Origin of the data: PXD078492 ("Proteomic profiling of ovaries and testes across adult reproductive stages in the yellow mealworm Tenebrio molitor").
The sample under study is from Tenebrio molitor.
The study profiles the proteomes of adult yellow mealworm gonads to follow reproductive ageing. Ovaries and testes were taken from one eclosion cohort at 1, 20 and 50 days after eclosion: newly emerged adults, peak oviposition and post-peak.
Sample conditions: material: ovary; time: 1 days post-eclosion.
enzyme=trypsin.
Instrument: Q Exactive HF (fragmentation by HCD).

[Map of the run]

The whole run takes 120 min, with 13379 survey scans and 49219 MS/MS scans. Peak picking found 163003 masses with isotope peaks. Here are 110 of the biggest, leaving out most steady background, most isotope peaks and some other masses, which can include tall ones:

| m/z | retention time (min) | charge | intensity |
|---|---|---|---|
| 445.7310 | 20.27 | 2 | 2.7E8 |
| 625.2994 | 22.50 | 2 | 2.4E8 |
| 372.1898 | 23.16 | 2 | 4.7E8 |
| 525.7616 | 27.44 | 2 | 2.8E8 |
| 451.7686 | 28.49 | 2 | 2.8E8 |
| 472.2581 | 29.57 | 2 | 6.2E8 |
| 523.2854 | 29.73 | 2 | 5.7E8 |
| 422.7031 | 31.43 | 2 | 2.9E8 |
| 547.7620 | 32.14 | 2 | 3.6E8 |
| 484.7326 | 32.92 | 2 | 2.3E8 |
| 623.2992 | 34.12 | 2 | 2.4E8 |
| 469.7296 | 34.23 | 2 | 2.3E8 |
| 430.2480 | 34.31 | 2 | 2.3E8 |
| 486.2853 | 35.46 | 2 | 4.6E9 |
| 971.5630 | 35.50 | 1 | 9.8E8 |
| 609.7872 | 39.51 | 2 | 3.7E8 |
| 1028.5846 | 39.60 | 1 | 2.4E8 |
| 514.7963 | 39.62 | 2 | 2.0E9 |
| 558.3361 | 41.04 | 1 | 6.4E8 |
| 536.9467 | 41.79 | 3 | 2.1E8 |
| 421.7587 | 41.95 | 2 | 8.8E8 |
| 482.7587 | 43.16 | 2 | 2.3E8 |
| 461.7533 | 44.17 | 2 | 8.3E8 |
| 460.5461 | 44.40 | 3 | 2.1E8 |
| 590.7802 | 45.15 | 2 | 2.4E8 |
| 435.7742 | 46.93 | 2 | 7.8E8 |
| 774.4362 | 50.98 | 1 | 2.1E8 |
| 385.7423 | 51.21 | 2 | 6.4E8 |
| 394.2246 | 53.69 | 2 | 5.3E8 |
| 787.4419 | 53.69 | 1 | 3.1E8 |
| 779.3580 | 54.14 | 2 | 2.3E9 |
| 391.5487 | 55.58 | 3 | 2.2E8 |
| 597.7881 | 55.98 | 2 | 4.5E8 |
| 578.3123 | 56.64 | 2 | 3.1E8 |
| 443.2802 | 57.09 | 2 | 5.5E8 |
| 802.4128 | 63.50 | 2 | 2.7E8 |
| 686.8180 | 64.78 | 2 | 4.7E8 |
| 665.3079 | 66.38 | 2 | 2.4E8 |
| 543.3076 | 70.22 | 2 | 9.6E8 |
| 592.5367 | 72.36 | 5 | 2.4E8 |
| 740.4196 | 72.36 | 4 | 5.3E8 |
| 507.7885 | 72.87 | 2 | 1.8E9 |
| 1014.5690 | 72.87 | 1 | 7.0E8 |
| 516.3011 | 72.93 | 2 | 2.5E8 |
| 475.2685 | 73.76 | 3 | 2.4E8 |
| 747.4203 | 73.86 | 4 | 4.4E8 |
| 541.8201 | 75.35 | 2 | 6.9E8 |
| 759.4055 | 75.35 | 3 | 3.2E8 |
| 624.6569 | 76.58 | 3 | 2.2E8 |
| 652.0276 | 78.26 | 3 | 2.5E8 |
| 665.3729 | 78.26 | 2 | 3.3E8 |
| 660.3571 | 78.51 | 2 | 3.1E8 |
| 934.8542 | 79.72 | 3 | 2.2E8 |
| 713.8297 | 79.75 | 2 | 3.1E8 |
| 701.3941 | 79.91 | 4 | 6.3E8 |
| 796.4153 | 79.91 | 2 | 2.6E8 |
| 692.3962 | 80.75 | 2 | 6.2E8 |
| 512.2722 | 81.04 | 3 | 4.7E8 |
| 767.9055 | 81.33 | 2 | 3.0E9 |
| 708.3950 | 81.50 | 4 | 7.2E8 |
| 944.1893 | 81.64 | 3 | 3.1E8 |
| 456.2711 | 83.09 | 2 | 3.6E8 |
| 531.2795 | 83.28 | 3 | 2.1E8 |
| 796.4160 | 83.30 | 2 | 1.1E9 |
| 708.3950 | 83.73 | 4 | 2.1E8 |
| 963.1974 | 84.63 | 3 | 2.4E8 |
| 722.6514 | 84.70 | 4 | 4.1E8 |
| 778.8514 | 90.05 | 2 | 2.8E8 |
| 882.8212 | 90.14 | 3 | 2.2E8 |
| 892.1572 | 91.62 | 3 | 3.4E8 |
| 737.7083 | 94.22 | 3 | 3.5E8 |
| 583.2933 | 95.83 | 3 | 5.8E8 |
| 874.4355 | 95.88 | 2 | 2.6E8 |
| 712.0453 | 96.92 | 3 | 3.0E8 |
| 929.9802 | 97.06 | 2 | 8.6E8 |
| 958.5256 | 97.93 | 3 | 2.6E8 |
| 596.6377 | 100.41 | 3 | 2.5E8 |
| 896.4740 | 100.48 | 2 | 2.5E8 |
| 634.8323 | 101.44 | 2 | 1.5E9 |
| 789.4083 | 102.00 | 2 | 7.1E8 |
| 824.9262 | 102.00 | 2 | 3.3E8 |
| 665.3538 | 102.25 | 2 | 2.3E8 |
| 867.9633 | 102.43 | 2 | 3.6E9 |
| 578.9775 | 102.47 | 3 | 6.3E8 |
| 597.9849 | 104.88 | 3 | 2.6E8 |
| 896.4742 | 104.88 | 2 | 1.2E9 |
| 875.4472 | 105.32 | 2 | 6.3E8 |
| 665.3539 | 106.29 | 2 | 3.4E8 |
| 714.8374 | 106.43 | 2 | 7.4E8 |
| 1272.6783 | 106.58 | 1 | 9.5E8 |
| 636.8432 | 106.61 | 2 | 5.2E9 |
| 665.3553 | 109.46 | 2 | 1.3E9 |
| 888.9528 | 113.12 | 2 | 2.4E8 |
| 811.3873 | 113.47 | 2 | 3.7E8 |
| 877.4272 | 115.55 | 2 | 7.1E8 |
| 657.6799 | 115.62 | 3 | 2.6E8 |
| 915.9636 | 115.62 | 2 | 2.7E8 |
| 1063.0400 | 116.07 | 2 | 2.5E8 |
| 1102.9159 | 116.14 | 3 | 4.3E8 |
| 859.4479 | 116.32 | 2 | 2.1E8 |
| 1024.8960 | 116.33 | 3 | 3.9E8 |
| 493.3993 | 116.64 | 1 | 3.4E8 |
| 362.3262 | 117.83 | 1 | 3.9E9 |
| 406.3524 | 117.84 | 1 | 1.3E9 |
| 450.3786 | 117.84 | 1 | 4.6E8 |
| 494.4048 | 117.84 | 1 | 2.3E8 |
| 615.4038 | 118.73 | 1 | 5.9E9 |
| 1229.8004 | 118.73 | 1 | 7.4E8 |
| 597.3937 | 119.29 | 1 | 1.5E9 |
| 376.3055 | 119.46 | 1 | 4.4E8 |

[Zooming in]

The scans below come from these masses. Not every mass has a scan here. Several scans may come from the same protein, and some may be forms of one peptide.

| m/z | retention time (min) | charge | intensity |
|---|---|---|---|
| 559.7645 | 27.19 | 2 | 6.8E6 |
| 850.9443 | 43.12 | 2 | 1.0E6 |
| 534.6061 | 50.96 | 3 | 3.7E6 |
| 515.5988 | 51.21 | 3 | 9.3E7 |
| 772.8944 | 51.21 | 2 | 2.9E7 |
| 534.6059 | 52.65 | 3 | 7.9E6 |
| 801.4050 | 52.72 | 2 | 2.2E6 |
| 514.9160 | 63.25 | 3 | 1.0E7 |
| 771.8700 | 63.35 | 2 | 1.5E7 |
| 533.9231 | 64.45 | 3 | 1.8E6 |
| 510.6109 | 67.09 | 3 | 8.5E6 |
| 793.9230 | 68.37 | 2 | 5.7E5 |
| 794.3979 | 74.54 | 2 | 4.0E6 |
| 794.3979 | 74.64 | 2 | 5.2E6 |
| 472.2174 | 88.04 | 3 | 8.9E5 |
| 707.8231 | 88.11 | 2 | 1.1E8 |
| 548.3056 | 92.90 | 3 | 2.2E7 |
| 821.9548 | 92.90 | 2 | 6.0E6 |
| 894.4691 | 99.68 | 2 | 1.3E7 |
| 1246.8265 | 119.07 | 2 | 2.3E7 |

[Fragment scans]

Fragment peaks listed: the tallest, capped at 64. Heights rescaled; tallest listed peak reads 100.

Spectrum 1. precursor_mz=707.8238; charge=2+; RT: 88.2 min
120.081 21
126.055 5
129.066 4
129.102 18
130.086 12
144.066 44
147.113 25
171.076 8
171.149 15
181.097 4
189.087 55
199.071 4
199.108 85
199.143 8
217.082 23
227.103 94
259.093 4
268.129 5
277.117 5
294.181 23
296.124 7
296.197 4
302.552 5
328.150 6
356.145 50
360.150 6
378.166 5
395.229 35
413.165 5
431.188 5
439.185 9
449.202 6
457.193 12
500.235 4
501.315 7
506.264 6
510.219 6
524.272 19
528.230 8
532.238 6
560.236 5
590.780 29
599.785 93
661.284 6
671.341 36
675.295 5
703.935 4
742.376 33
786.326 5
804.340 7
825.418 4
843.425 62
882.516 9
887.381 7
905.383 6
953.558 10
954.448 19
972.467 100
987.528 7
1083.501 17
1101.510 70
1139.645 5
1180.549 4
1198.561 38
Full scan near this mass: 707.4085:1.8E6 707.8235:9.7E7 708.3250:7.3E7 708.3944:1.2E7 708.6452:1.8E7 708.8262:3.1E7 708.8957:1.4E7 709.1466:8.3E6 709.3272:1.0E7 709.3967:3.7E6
Fragment annotation:
147.113 → y1
294.181 → y2
395.229 → y3
524.272 → y4
671.341 → y5
742.376 → y6
843.425 → y7
972.467 → y8
1101.510 → y9
1198.561 → y10
599.785 → y10++
217.082 → b2
129.102 → y1-H2O
130.086 → y1-NH3
506.264 → y4-H2O
825.418 → y7-H2O
954.448 → y8-H2O
1083.501 → y9-H2O
1180.549 → y10-H2O
590.780 → y10-H2O++
199.071 → b2-H2O
296.124 → b3-H2O
189.087 → a2
181.097 → internal TP-H2O
199.108 → internal TP
227.103 → internal PE
259.093 → internal EE
277.117 → internal FE
328.150 → internal TPE
356.145 → internal PEE
378.166 → internal FET
449.202 → internal ETAF
457.193 → internal TPEE
528.230 → internal PEETA
675.295 → internal PEETAF
120.081 → Imm-F
Top candidate: DTPEETAFETFK - 99%
From: 13 kDa hemolymph protein c (Q7YWD0)

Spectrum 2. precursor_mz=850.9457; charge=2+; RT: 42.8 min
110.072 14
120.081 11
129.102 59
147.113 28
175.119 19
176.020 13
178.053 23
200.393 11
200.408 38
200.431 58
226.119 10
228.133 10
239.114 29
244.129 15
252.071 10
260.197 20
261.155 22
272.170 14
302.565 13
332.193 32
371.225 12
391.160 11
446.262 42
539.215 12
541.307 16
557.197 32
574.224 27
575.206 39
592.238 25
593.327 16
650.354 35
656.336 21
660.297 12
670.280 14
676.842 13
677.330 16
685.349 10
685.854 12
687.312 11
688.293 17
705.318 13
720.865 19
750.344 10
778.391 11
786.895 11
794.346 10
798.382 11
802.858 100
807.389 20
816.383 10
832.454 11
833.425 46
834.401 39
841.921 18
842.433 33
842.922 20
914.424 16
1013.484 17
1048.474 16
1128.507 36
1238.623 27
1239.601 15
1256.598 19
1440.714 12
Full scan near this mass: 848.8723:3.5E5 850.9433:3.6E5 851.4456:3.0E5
Fragment annotation:
147.113 → y1
261.155 → y2
332.193 → y3
541.307 → b5
656.336 → b6
914.424 → b8
1013.484 → b9
1128.507 → b10
1256.598 → b11
685.349 → b12++
1440.714 → b13
720.865 → b13++
129.102 → y1-H2O
244.129 → y2-NH3
1238.623 → b11-H2O
1239.601 → b11-NH3
676.842 → b12-NH3++
842.433 → parent-NH3++
685.854 → b12++ 13C
Top candidate: RVAVDDEEVDKIANK - 99%
From: 13 kDa hemolymph protein c (Q7YWD0)

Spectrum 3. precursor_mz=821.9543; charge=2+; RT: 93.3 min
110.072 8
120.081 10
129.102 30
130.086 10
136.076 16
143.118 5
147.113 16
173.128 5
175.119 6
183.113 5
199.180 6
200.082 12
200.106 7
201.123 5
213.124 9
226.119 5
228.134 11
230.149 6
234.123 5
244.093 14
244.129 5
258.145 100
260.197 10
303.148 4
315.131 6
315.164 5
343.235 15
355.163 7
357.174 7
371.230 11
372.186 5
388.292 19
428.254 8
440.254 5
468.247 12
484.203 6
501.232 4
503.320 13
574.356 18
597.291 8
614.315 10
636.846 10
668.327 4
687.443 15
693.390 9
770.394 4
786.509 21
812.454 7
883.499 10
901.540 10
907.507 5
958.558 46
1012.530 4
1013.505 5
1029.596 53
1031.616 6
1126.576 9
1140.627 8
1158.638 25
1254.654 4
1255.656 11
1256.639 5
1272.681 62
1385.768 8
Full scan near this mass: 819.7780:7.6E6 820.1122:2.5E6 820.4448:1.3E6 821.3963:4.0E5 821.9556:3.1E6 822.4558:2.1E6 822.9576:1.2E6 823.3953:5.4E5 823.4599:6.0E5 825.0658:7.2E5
Fragment annotation:
147.113 → y1
260.197 → y2
388.292 → y3
503.320 → y4
574.356 → y5
687.443 → y6
786.509 → y7
901.540 → y8
958.558 → y9
1029.596 → y10
1158.638 → y11
1272.681 → y12
636.846 → y12++
1385.768 → y13
693.390 → y13++
258.145 → b3
371.230 → b4
614.315 → b6
129.102 → y1-H2O
130.086 → y1-NH3
1140.627 → y11-H2O
1255.656 → y12-NH3
468.247 → b5-NH3
597.291 → b6-NH3
668.327 → b7-NH3
230.149 → a3
343.235 → a4
228.134 → internal IN
244.093 → internal NE
244.129 → internal DK
315.131 → internal NEA
315.164 → internal ADK
Top candidate: SGLINEAGDVLADKIK - 99%
From: 13 kDa hemolymph protein c (Q7YWD0)

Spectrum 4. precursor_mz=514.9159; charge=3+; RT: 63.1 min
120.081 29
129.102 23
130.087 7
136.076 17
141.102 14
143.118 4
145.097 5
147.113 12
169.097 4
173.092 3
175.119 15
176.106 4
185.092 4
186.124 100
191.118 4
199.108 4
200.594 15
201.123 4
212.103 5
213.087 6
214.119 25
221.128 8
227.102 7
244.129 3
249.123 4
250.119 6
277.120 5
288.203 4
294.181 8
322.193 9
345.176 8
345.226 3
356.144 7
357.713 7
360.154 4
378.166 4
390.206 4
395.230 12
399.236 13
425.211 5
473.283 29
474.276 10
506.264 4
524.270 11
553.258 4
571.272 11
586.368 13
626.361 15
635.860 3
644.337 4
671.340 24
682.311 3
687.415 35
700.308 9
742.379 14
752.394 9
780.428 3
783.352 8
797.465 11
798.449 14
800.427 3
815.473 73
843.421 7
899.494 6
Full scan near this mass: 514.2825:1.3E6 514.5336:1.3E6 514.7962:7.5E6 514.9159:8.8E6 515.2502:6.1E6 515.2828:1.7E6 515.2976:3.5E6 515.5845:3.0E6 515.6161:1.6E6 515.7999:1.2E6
Against scan 1, the neutral mass is about 128.09 Da heavier. Shared peaks include that scan's y1, y2, y3, y4, y5, y6 and y7. Shifted by that mass: scan 1's b2 to 345.176 (b3 here).
Fragment annotation:
147.113 → y1
294.181 → y2
395.230 → y3
524.270 → y4
671.340 → y5
742.379 → y6
843.421 → y7
244.129 → b2
345.176 → b3
173.092 → b3++
571.272 → b5
700.308 → b6
129.102 → y1-H2O
130.087 → y1-NH3
506.264 → y4-H2O
227.102 → b2-NH3
553.258 → b5-H2O
682.311 → b6-H2O
783.352 → b7-H2O
356.144 → internal PEE
360.154 → internal FET-H2O
378.166 → internal FET
120.081 → Imm-F
Top candidate: KDTPEETAFETFK - 99%
From: 13 kDa hemolymph protein c (Q7YWD0)

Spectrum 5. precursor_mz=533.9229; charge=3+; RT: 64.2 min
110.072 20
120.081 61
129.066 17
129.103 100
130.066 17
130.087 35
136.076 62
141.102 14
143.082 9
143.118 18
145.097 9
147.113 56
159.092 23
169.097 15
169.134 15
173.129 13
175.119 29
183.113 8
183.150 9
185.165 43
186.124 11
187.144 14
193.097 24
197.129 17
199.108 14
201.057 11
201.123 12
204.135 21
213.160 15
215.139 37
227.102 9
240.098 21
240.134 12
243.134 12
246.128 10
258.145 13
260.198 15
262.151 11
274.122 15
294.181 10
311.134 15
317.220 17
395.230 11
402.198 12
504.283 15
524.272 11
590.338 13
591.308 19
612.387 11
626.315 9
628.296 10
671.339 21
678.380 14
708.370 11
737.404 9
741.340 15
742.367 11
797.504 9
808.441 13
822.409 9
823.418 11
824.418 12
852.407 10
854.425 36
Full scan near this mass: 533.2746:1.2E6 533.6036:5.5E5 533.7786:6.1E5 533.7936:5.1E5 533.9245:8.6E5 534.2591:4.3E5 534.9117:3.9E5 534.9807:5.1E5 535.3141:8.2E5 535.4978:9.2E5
Against scan 4, this peptide measures about 57.02 Da heavier. The peaks in common include scan 4's y1, y2, y3, y4 and y5. Shifted by that mass: that scan's b3 to 402.198, b5 to 628.296.
Fragment annotation:
147.113 → y1
294.181 → y2
395.230 → y3
524.272 → y4
671.339 → y5
186.124 → b1
402.198 → b3
628.296 → b5
129.103 → y1-H2O
130.087 → y1-NH3
120.081 → Imm-F
Top candidate: [+57.0215]-KDTPEETAFETFK - 80% or K[+57.0215]DTPEETAFETFK - 5% or none of these - 15%
The site of the modification is ambiguous.
From: 13 kDa hemolymph protein c (Q7YWD0)

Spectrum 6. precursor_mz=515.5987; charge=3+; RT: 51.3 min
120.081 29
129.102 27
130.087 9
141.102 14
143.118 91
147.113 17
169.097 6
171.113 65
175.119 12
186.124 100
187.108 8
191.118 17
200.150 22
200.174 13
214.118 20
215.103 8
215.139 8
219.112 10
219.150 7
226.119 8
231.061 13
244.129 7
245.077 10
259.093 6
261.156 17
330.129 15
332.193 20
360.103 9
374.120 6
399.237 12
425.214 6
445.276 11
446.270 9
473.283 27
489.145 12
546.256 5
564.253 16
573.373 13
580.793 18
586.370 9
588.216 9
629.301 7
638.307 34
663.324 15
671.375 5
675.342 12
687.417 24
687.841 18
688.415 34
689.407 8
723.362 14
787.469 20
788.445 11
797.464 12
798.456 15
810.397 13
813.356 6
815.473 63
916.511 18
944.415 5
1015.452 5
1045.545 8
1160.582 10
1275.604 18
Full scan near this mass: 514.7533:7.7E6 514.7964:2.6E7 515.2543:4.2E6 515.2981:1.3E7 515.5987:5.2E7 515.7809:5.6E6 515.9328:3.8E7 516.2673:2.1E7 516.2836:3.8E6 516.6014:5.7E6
Relative to scan 2, this peptide measures about 156.10 Da lighter. Shared peaks include scan 2's y1, y2 and y3.
Fragment annotation:
147.113 → y1
261.156 → y2
332.193 → y3
445.276 → y4
573.373 → y5
787.469 → y7
916.511 → y8
1045.545 → y9
1160.582 → y10
580.793 → y10++
1275.604 → y11
638.307 → y11++
687.841 → y12++
723.362 → y13++
171.113 → b2
129.102 → y1-H2O
130.087 → y1-NH3
244.129 → y2-NH3
671.375 → y6-NH3
629.301 → y11-H2O++
143.118 → a2
330.129 → internal VDD
360.103 → internal DDE
374.120 → internal DEE
489.145 → internal DDEE
Top candidate: VAVDDEEVDKIANK - 99%
From: 13 kDa hemolymph protein c (Q7YWD0)

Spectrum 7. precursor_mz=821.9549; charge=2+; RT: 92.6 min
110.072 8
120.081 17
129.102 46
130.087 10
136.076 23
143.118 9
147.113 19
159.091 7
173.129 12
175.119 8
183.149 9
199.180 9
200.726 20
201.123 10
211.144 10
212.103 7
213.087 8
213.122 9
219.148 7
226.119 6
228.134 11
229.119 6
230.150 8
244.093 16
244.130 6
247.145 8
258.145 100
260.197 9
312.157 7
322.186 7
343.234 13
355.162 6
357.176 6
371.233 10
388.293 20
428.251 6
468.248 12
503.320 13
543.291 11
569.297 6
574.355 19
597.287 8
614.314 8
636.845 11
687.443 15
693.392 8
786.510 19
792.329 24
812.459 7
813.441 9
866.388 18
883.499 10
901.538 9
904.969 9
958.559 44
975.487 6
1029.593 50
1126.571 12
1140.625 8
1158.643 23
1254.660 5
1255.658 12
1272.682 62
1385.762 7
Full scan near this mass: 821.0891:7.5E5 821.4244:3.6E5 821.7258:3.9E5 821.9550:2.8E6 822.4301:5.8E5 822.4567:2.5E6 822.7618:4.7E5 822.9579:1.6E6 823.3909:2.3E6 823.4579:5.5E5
The same precursor as scan 3. The peaks in common include scan 3's y8, y9, y10, y11, y12, y12++, y13 and y13++.
Fragment annotation:
147.113 → y1
260.197 → y2
388.293 → y3
503.320 → y4
574.355 → y5
687.443 → y6
786.510 → y7
901.538 → y8
958.559 → y9
1029.593 → y10
1158.643 → y11
1272.682 → y12
636.845 → y12++
1385.762 → y13
693.392 → y13++
258.145 → b3
371.233 → b4
614.314 → b6
129.102 → y1-H2O
130.087 → y1-NH3
1140.625 → y11-H2O
1254.660 → y12-H2O
1255.658 → y12-NH3
468.248 → b5-NH3
597.287 → b6-NH3
230.150 → a3
343.234 → a4
813.441 → parent-NH3++
228.134 → internal IN
244.093 → internal NE
244.130 → internal DK
357.176 → internal INE
428.251 → internal LADK
Top candidate: SGLINEAGDVLADKIK - 99%
From: 13 kDa hemolymph protein c (Q7YWD0)

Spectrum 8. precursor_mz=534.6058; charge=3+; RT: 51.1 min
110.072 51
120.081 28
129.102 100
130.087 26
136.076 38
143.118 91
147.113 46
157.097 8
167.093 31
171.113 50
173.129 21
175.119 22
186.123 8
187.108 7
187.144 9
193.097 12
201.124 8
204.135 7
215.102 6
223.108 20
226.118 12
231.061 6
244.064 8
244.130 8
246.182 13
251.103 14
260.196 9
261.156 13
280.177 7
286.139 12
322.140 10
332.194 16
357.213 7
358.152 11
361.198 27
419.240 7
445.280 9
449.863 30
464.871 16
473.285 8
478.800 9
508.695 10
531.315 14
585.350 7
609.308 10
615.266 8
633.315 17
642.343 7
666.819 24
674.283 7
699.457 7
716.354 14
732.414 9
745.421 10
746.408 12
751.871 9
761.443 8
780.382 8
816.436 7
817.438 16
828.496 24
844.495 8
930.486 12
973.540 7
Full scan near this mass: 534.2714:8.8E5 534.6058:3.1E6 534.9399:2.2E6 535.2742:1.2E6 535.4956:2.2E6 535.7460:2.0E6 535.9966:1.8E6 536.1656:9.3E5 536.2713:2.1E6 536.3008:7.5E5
Compared with scan 6, this peptide measures about 57.02 Da heavier. Shared peaks include that scan's b2, y1, y2, y3 and y4. Shifted by that mass, divided by the ion's charge: that scan's y7 to 844.495, y8 to 973.540, y10++ to 609.308, y11++ to 666.819, y12++ to 716.354.
Fragment annotation:
147.113 → y1
261.156 → y2
332.194 → y3
445.280 → y4
745.421 → y6
844.495 → y7
973.540 → y8
609.308 → y10++
666.819 → y11++
716.354 → y12++
751.871 → y13++
171.113 → b2
129.102 → y1-H2O
130.087 → y1-NH3
244.130 → y2-NH3
143.118 → a2
286.139 → internal AVD
Top candidate: VAVDDEEVD[+57.0215]KIANK - 55% or VAVDDEEVDK[+57.0215]IANK - 20% or none of these - 25%
The site of the modification is ambiguous.
From: 13 kDa hemolymph protein c (Q7YWD0), if the peptide is right

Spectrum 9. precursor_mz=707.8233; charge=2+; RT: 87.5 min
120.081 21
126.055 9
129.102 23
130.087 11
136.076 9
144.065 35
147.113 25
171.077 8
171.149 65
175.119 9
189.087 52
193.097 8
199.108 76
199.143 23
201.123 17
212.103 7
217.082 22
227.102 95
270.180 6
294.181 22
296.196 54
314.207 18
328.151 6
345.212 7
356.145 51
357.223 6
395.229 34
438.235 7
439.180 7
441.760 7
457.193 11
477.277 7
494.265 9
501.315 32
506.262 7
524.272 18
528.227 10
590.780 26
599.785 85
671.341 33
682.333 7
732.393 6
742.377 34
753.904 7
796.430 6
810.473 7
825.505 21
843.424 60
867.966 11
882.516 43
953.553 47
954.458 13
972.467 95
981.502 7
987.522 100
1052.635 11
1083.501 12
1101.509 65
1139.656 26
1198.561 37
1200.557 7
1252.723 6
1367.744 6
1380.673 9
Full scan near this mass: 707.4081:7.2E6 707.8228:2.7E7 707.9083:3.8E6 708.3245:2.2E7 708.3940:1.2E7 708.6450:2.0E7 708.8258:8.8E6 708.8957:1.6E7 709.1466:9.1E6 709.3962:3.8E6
The same precursor as scan 1. Shared peaks include that scan's y4, y5, y6, y7, y8, y9, y10 and y10++.
Fragment annotation:
147.113 → y1
294.181 → y2
395.229 → y3
524.272 → y4
671.341 → y5
742.377 → y6
843.424 → y7
972.467 → y8
1101.509 → y9
1198.561 → y10
599.785 → y10++
217.082 → b2
129.102 → y1-H2O
130.087 → y1-NH3
506.262 → y4-H2O
954.458 → y8-H2O
1083.501 → y9-H2O
590.780 → y10-H2O++
189.087 → a2
199.108 → internal TP
227.102 → internal PE
328.151 → internal TPE
356.145 → internal PEE
457.193 → internal TPEE
528.227 → internal PEETA
120.081 → Imm-F
Top candidate: DTPEETAFETFK - 99%
From: 13 kDa hemolymph protein c (Q7YWD0)

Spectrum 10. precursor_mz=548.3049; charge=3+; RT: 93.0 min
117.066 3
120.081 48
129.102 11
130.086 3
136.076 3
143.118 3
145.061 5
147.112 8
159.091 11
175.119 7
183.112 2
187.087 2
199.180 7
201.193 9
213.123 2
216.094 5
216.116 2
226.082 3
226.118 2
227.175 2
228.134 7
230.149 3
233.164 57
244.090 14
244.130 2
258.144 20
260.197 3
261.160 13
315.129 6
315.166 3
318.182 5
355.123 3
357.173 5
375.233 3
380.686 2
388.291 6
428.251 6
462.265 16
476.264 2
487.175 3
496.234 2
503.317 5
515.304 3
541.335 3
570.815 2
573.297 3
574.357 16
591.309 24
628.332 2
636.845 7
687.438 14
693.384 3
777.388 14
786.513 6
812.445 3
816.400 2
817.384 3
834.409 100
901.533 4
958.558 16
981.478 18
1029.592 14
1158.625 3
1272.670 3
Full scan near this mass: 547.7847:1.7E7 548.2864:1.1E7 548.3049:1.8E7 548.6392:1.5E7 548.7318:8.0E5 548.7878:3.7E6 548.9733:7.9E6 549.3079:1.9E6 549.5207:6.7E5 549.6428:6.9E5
The same neutral mass as scan 3, in a different charge state and at about the same time. Recurring here: that scan's y7, y8, y9, y10, y11, y12, y12++ and y13++.
Fragment annotation:
147.112 → y1
260.197 → y2
388.291 → y3
503.317 → y4
574.357 → y5
687.438 → y6
786.513 → y7
901.533 → y8
958.558 → y9
1029.592 → y10
515.304 → y10++
1158.625 → y11
1272.670 → y12
636.845 → y12++
693.384 → y13++
145.061 → b2
258.144 → b3
129.102 → y1-H2O
130.086 → y1-NH3
570.815 → y11-H2O++
628.332 → y12-NH3++
117.066 → a2
230.149 → a3
315.129 → internal NEA
315.166 → internal ADK
428.251 → internal LADK
Top candidate: SGLINEAGDVLADKIK - 99%
From: 13 kDa hemolymph protein c (Q7YWD0)
Likely interfering peptide: LFGWESSLR/2 at m/z 547.79, with y1 175.119, b2 261.160, b3 318.182, y3 375.233, y4 462.265, y5 591.309, y6 777.388, y7 834.409, y8 981.478

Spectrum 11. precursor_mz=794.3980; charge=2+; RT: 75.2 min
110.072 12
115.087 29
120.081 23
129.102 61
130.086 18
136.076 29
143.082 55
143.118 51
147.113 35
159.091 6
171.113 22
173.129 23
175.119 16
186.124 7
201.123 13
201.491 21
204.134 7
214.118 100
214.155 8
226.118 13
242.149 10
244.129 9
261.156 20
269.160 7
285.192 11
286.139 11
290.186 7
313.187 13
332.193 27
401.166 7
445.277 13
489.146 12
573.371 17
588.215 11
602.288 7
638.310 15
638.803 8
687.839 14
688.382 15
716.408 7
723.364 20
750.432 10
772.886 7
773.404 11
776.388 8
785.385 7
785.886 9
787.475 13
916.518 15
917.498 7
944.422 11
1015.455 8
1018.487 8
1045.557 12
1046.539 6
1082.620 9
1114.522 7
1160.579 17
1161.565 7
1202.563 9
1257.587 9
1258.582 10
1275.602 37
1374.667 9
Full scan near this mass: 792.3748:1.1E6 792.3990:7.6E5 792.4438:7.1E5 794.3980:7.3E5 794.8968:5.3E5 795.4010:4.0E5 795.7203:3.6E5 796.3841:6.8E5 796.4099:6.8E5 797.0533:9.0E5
Against scan 6, the neutral mass is about 43.01 Da heavier. Shared peaks include scan 6's y7, y8, y9, y10, y11, y11++, y12++ and y13++. Shifted by that mass: scan 6's b2 to 214.118.
Fragment annotation:
147.113 → y1
261.156 → y2
332.193 → y3
445.277 → y4
573.371 → y5
787.475 → y7
916.518 → y8
1045.557 → y9
1160.579 → y10
1275.602 → y11
638.310 → y11++
1374.667 → y12
687.839 → y12++
723.364 → y13++
143.082 → b1
214.118 → b2
313.187 → b3
129.102 → y1-H2O
130.086 → y1-NH3
244.129 → y2-NH3
1257.587 → y11-H2O
1258.582 → y11-NH3
115.087 → a1
186.124 → a2
285.192 → a3
785.385 → parent-H2O++
785.886 → parent-NH3++
143.118 → internal AV-CO
171.113 → internal AV
286.139 → internal AVD
401.166 → internal AVDD
489.146 → internal DDEE
Top candidate: [+43.0058]-VAVDDEEVDKIANK - 90%
From: 13 kDa hemolymph protein c (Q7YWD0)

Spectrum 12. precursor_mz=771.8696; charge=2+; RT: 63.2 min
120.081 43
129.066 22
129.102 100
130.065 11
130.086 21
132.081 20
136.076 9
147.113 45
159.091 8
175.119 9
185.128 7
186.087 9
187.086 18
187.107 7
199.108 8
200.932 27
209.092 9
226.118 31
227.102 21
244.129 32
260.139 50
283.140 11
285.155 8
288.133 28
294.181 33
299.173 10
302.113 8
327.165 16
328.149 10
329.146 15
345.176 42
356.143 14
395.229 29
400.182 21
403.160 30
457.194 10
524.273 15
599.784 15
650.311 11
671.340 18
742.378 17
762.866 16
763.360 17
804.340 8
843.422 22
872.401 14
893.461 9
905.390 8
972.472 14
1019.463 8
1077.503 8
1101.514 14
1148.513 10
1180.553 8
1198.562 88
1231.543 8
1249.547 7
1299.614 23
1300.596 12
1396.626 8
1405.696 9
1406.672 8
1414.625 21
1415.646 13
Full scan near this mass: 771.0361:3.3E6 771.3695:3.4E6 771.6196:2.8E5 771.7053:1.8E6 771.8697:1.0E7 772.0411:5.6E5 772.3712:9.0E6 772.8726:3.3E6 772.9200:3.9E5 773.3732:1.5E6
The same neutral mass as scan 4, at another charge and at about the same time. The peaks in common include that scan's b3, y1, y2, y3, y4, y5, y6 and y7.
Fragment annotation:
147.113 → y1
294.181 → y2
395.229 → y3
524.273 → y4
671.340 → y5
742.378 → y6
843.422 → y7
972.472 → y8
1101.514 → y9
1198.562 → y10
599.784 → y10++
1299.614 → y11
650.311 → y11++
1414.625 → y12
244.129 → b2
345.176 → b3
872.401 → b8
1019.463 → b9
1148.513 → b10
1249.547 → b11
1396.626 → b12
129.102 → y1-H2O
130.086 → y1-NH3
1180.553 → y10-H2O
226.118 → b2-H2O
227.102 → b2-NH3
327.165 → b3-H2O
328.149 → b3-NH3
1231.543 → b11-H2O
762.866 → parent-H2O++
763.360 → parent-NH3++
199.108 → internal TP
356.143 → internal PEE
457.194 → internal TPEE
120.081 → Imm-F
Top candidate: KDTPEETAFETFK - 99%
From: 13 kDa hemolymph protein c (Q7YWD0)

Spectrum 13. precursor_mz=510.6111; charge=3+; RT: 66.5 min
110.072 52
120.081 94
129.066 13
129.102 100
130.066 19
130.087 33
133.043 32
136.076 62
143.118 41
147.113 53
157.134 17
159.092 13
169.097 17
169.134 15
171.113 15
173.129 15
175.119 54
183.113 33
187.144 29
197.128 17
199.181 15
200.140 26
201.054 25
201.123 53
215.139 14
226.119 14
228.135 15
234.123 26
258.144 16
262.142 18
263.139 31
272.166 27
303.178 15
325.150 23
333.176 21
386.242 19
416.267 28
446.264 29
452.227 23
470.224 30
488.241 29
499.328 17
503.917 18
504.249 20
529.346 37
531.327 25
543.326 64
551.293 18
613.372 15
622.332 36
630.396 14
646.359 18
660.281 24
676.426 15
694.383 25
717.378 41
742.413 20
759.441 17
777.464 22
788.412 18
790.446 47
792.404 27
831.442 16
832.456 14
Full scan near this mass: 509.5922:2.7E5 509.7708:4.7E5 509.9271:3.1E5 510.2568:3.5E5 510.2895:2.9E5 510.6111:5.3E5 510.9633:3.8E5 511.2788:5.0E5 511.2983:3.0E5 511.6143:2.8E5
Fragment annotation:
147.113 → y1
262.142 → y2
333.176 → y3
446.264 → y4
717.378 → y7
788.412 → y8
386.242 → b4
499.328 → b5
613.372 → b6
742.413 → b7
129.102 → y1-H2O
130.087 → y1-NH3
Top candidate: KSGLINEAGDVLADK - 99%
From: 13 kDa hemolymph protein c (Q7YWD0)

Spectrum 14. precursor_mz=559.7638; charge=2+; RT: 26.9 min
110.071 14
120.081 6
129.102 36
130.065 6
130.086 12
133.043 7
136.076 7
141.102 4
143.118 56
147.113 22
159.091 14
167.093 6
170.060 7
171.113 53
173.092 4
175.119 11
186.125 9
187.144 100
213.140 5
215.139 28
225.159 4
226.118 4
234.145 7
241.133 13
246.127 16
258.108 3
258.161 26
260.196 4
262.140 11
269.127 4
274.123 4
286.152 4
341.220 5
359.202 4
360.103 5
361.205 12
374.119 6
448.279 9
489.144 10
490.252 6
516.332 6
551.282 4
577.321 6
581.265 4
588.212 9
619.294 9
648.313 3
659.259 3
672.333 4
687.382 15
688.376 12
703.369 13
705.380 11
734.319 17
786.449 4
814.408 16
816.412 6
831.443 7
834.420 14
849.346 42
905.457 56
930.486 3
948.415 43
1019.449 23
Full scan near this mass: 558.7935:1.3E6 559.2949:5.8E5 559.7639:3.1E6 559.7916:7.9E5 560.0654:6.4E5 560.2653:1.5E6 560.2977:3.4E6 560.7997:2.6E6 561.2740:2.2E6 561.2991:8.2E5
Against scan 6, the neutral mass is about 426.26 Da lighter. Shared peaks include that scan's b2 and y1. Moved by the same mass: that scan's y7 to 361.205 (y3 here), y8 to 490.252 (y4 here), y9 to 619.294 (y5 here), y10 to 734.319 (y6 here), y11 to 849.346 (y7 here).
Fragment annotation:
147.113 → y1
262.140 → y2
361.205 → y3
490.252 → y4
619.294 → y5
734.319 → y6
849.346 → y7
948.415 → y8
1019.449 → y9
171.113 → b2
129.102 → y1-H2O
130.086 → y1-NH3
143.118 → a2
360.103 → internal DDE
374.119 → internal DEE
489.144 → internal DDEE
Top candidate: VAVDDEEVDK - 99%
From: 13 kDa hemolymph protein c (Q7YWD0)
Likely interfering peptide: TLAEQESTIK/2 at m/z 560.30, with b2 215.139, y2 260.196, y4 448.279, y5 577.321, y6 705.380, y7 834.420, y8 905.457

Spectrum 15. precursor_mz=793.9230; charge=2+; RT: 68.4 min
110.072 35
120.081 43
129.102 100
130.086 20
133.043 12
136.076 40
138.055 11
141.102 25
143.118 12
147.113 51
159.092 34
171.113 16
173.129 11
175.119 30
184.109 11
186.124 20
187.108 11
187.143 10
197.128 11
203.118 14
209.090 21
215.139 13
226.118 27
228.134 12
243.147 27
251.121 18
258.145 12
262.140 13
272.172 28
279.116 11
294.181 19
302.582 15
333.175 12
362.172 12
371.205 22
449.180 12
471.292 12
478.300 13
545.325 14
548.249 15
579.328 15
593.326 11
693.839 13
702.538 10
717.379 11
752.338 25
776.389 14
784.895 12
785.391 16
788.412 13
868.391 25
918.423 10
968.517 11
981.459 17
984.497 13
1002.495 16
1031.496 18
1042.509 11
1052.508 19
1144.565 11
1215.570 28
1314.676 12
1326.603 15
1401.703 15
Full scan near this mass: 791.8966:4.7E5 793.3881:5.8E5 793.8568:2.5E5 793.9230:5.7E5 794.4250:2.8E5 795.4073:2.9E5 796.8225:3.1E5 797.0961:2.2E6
Against scan 13, this peptide measures about 57.02 Da heavier. Recurring here: scan 13's y1, y2, y3, y7 and y8.
Fragment annotation:
147.113 → y1
262.140 → y2
333.175 → y3
545.325 → y5
717.379 → y7
788.412 → y8
1031.496 → y10
1144.565 → y11
1314.676 → y13
1401.703 → y14
186.124 → b1
1042.509 → b10
129.102 → y1-H2O
130.086 → y1-NH3
785.391 → parent-NH3++
Top candidate: [+57.0215]-KSGLINEAGDVLADK - 80% or K[+57.0215]SGLINEAGDVLADK - 10%
The site of the modification is ambiguous.
From: 13 kDa hemolymph protein c (Q7YWD0)

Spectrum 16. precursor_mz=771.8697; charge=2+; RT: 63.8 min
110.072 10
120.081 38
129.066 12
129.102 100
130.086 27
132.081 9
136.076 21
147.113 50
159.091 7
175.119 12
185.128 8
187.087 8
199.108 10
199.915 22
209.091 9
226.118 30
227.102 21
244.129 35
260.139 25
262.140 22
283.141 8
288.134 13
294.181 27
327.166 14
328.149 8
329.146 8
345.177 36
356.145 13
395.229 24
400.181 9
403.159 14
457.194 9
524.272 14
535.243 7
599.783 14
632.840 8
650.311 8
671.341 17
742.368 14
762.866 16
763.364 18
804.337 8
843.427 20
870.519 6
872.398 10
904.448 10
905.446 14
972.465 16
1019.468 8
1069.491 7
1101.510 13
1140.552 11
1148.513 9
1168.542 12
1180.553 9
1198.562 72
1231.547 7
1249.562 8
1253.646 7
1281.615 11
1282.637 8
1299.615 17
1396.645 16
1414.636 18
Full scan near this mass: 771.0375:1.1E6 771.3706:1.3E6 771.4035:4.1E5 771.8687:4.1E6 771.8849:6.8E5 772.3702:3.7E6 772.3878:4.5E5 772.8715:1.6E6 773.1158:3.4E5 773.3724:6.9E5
Same precursor as scan 12. The peaks in common include scan 12's y7, y8, y9, y10, y10++, y11, y11++ and y12.
Fragment annotation:
147.113 → y1
294.181 → y2
395.229 → y3
524.272 → y4
671.341 → y5
742.368 → y6
843.427 → y7
972.465 → y8
1101.510 → y9
1198.562 → y10
599.783 → y10++
1299.615 → y11
650.311 → y11++
1414.636 → y12
244.129 → b2
345.177 → b3
872.398 → b8
1019.468 → b9
1148.513 → b10
1249.562 → b11
129.102 → y1-H2O
130.086 → y1-NH3
1180.553 → y10-H2O
226.118 → b2-H2O
227.102 → b2-NH3
327.166 → b3-H2O
328.149 → b3-NH3
1231.547 → b11-H2O
762.866 → parent-H2O++
763.364 → parent-NH3++
199.108 → internal TP
356.145 → internal PEE
457.194 → internal TPEE
120.081 → Imm-F
Top candidate: KDTPEETAFETFK - 99%
From: 13 kDa hemolymph protein c (Q7YWD0)

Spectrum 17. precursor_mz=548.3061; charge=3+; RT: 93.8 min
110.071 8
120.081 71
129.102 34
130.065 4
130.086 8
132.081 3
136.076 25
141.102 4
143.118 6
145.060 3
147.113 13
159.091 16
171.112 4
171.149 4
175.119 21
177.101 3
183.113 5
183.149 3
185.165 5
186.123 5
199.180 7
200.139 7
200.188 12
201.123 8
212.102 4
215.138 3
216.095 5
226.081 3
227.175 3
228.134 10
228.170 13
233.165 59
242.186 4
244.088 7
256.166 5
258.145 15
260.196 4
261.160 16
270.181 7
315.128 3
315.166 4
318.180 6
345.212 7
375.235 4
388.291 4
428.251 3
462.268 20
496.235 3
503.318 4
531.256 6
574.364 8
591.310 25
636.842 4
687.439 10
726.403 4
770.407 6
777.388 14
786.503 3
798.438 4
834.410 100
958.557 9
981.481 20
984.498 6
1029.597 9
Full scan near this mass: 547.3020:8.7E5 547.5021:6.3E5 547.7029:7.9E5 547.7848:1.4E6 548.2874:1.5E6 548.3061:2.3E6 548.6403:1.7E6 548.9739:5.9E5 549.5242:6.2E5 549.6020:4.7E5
The same neutral mass as scan 7, in a different charge state. Shared peaks include that scan's y2, y3, y4, y6, y7, y9, y10 and y12++.
Fragment annotation:
147.113 → y1
260.196 → y2
388.291 → y3
503.318 → y4
687.439 → y6
786.503 → y7
958.557 → y9
1029.597 → y10
636.842 → y12++
145.060 → b2
258.145 → b3
129.102 → y1-H2O
130.086 → y1-NH3
242.186 → y2-H2O
Top candidate: SGLINEAGDVLADKIK - 90%
From: 13 kDa hemolymph protein c (Q7YWD0)
Likely interfering peptide: LFGWESSLR/2 at m/z 547.78, with y1 175.119, b2 261.160, b3 318.180, y3 375.235, y4 462.268, y5 591.310, y6 777.388, y7 834.410, y8 981.481

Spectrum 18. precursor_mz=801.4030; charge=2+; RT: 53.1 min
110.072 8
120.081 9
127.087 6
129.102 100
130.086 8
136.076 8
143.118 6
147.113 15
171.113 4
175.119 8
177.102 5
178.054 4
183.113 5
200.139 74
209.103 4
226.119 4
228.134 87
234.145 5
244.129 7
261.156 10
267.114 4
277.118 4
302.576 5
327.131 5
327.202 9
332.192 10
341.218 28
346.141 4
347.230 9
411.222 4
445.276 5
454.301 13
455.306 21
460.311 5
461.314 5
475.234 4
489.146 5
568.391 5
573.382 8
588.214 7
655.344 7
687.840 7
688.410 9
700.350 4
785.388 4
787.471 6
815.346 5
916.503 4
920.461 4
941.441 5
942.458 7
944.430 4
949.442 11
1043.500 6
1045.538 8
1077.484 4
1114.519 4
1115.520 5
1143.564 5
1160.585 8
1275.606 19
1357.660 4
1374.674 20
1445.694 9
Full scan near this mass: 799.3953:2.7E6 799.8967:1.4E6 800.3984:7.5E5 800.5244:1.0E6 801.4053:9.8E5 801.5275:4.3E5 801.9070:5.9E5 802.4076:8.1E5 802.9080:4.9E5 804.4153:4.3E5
Against scan 6, this peptide measures about 57.02 Da heavier. The peaks in common include that scan's y3, y4, y7, y8, y9, y10, y11 and y12++. Moved by the same mass: scan 6's b2 to 228.134.
Fragment annotation:
147.113 → y1
261.156 → y2
332.192 → y3
445.276 → y4
688.410 → y6
787.471 → y7
916.503 → y8
1045.538 → y9
1160.585 → y10
1275.606 → y11
1374.674 → y12
687.840 → y12++
1445.694 → y13
228.134 → b2
327.202 → b3
815.346 → b7
130.086 → y1-NH3
244.129 → y2-NH3
1143.564 → y10-NH3
1357.660 → y12-NH3
129.102 → a1
200.139 → a2
143.118 → internal AV-CO
171.113 → internal AV
489.146 → internal DDEE
Top candidate: [+57.0215]-VAVDDEEVDKIANK - 80% or none of these - 20%
From: 13 kDa hemolymph protein c (Q7YWD0), if the peptide is right

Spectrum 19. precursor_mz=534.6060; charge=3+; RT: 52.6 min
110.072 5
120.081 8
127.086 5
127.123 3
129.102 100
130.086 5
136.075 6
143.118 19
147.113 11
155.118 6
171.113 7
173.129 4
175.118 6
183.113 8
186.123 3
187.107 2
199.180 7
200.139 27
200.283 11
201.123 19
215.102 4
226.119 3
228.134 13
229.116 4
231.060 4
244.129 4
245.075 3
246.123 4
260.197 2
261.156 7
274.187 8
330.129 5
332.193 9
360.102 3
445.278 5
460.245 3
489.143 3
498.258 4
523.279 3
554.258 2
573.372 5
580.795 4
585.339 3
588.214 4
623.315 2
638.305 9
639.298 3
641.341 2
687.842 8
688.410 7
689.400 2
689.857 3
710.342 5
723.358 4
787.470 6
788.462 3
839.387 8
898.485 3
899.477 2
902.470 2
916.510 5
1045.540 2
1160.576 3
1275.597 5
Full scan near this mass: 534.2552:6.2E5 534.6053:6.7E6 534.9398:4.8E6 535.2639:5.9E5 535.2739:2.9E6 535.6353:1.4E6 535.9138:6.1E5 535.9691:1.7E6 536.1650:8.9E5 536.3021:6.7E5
Relative to scan 6, the neutral mass is about 57.02 Da heavier. Shared peaks include scan 6's y8, y9, y10, y10++, y11, y11++, y12++ and y13++. Moved by the same mass: that scan's b2 to 228.134.
Fragment annotation:
147.113 → y1
261.156 → y2
332.193 → y3
445.278 → y4
573.372 → y5
787.470 → y7
916.510 → y8
1045.540 → y9
523.279 → y9++
1160.576 → y10
580.795 → y10++
1275.597 → y11
638.305 → y11++
687.842 → y12++
723.358 → y13++
228.134 → b2
130.086 → y1-NH3
244.129 → y2-NH3
899.477 → y8-NH3
129.102 → a1
200.139 → a2
143.118 → internal AV-CO
171.113 → internal AV
187.107 → internal VD-CO
201.123 → internal EV-CO
215.102 → internal VD
229.116 → internal EV
231.060 → internal DD
245.075 → internal DE
330.129 → internal VDD
360.102 → internal DDE
489.143 → internal DDEE
Top candidate: [+57.0215]-VAVDDEEVDKIANK - 85% or none of these - 15%
From: 13 kDa hemolymph protein c (Q7YWD0)

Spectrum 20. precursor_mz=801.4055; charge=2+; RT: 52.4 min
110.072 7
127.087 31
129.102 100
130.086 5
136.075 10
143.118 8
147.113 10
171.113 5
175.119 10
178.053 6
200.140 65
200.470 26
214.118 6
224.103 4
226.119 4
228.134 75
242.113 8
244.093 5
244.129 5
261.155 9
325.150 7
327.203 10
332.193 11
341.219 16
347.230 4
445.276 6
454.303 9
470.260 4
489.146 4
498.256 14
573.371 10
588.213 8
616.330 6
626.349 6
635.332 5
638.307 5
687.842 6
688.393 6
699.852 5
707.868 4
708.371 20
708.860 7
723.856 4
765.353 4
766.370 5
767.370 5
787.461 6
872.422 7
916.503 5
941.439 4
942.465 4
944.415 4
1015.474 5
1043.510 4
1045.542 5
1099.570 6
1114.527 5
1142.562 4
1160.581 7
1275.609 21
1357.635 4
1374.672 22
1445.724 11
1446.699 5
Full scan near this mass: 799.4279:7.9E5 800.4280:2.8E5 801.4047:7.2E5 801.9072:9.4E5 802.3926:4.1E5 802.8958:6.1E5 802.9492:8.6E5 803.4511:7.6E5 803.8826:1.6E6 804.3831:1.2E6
The same neutral mass as scan 19, at another charge and at about the same time. Shared peaks include scan 19's y5, y7, y8, y9, y10, y11, y11++ and y12++.
Fragment annotation:
147.113 → y1
261.155 → y2
332.193 → y3
445.276 → y4
573.371 → y5
688.393 → y6
787.461 → y7
916.503 → y8
1045.542 → y9
1160.581 → y10
1275.609 → y11
638.307 → y11++
1374.672 → y12
687.842 → y12++
1445.724 → y13
228.134 → b2
327.203 → b3
130.086 → y1-NH3
244.129 → y2-NH3
1142.562 → y10-H2O
1357.635 → y12-NH3
129.102 → a1
200.140 → a2
143.118 → internal AV-CO
171.113 → internal AV
489.146 → internal DDEE
Top candidate: [+57.0215]-VAVDDEEVDKIANK - 80% or none of these - 20%
From: 13 kDa hemolymph protein c (Q7YWD0), if the peptide is right

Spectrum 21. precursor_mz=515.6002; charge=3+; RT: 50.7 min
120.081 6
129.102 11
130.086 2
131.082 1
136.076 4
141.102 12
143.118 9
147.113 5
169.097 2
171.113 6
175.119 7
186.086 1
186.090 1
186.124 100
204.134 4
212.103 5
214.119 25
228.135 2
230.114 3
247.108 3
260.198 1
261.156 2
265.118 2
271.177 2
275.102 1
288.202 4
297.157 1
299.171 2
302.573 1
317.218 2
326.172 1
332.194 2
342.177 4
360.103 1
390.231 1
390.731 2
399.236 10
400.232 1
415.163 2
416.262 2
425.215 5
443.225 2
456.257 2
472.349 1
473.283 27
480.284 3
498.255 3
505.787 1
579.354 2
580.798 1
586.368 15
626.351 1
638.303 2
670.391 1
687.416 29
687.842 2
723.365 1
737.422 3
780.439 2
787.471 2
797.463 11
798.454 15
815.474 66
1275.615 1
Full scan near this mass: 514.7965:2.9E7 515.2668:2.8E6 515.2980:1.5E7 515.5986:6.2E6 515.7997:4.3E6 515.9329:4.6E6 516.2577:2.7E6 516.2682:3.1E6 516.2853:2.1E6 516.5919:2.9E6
The same precursor as scan 6. Recurring here: that scan's y2, y3, y7, y10++, y11, y11++, y12++ and y13++.
Fragment annotation:
147.113 → y1
261.156 → y2
131.082 → y2++
332.194 → y3
787.471 → y7
580.798 → y10++
1275.615 → y11
638.303 → y11++
687.842 → y12++
723.365 → y13++
171.113 → b2
129.102 → y1-H2O
130.086 → y1-NH3
670.391 → y6-H2O
143.118 → a2
Top candidate: VAVDDEEVDKIANK - 90%
From: 13 kDa hemolymph protein c (Q7YWD0)

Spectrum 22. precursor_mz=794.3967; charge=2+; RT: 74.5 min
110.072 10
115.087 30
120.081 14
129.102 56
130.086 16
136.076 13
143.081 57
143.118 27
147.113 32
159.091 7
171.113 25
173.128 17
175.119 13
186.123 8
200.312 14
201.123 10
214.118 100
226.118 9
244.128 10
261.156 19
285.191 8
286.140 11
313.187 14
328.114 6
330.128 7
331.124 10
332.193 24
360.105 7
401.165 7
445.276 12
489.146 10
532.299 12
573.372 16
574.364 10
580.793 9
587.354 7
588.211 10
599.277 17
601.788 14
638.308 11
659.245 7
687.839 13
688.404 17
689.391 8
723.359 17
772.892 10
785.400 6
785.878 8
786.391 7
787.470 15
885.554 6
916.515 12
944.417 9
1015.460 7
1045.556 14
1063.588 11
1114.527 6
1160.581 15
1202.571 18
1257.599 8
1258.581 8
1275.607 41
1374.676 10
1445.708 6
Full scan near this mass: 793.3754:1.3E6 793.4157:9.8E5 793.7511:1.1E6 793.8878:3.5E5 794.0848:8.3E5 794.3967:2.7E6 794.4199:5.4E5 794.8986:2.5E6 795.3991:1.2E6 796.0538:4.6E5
The same precursor as scan 11. Recurring here: scan 11's y8, y9, y10, y11, y11++, y12, y12++ and y13++.
Fragment annotation:
147.113 → y1
261.156 → y2
332.193 → y3
445.276 → y4
573.372 → y5
688.404 → y6
787.470 → y7
916.515 → y8
1045.556 → y9
1160.581 → y10
580.793 → y10++
1275.607 → y11
638.308 → y11++
1374.676 → y12
687.839 → y12++
1445.708 → y13
723.359 → y13++
143.081 → b1
214.118 → b2
313.187 → b3
129.102 → y1-H2O
130.086 → y1-NH3
244.128 → y2-NH3
1257.599 → y11-H2O
1258.581 → y11-NH3
115.087 → a1
186.123 → a2
285.191 → a3
785.878 → parent-NH3++
143.118 → internal AV-CO
171.113 → internal AV
286.140 → internal AVD
330.128 → internal VDD
360.105 → internal DDE
401.165 → internal AVDD
489.146 → internal DDEE
Top candidate: [+43.0058]-VAVDDEEVDKIANK - 90%
From: 13 kDa hemolymph protein c (Q7YWD0)

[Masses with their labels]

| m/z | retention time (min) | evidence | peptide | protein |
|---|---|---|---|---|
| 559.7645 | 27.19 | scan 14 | VAVDDEEVDK | 13 kDa hemolymph protein c (Q7YWD0) |
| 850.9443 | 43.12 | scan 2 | RVAVDDEEVDKIANK | 13 kDa hemolymph protein c (Q7YWD0) |
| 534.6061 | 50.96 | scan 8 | VAVDDEEVD[+57.0215]KIANK (uncertain) | 13 kDa hemolymph protein c (Q7YWD0), if the peptide is right |
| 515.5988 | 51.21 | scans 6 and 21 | VAVDDEEVDKIANK | 13 kDa hemolymph protein c (Q7YWD0) |
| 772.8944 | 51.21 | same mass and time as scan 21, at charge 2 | VAVDDEEVDKIANK | 13 kDa hemolymph protein c (Q7YWD0) |
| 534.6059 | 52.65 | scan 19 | [+57.0215]-VAVDDEEVDKIANK | 13 kDa hemolymph protein c (Q7YWD0) |
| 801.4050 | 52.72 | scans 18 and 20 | [+57.0215]-VAVDDEEVDKIANK (uncertain) | 13 kDa hemolymph protein c (Q7YWD0), if the peptide is right |
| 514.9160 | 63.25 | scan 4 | KDTPEETAFETFK | 13 kDa hemolymph protein c (Q7YWD0) |
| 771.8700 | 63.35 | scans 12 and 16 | KDTPEETAFETFK | 13 kDa hemolymph protein c (Q7YWD0) |
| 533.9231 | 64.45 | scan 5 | [+57.0215]-KDTPEETAFETFK (site uncertain) | 13 kDa hemolymph protein c (Q7YWD0) |
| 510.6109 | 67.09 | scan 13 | KSGLINEAGDVLADK | 13 kDa hemolymph protein c (Q7YWD0) |
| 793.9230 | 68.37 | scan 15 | [+57.0215]-KSGLINEAGDVLADK (site uncertain) | 13 kDa hemolymph protein c (Q7YWD0) |
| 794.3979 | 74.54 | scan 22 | [+43.0058]-VAVDDEEVDKIANK | 13 kDa hemolymph protein c (Q7YWD0) |
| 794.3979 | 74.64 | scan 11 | [+43.0058]-VAVDDEEVDKIANK | 13 kDa hemolymph protein c (Q7YWD0) |
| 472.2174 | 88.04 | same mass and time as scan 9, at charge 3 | DTPEETAFETFK | 13 kDa hemolymph protein c (Q7YWD0) |
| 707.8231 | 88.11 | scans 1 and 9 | DTPEETAFETFK | 13 kDa hemolymph protein c (Q7YWD0) |
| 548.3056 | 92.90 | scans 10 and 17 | SGLINEAGDVLADKIK | 13 kDa hemolymph protein c (Q7YWD0) |
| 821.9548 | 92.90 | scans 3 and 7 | SGLINEAGDVLADKIK | 13 kDa hemolymph protein c (Q7YWD0) |
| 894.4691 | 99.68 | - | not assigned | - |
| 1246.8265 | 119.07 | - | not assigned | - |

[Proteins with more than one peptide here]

- Scans 1, 2, 3, 4, 5, 6, 7, 9, 10, 11, 12, 13, 14, 15, 16, 17, 19, 21 and 22: 7 peptides of 13 kDa hemolymph protein c (Q7YWD0). These scans cover residues 65-81, 86-100 and 105-117 of its 129 residues. Scans 8, 18 and 20 may belong here too.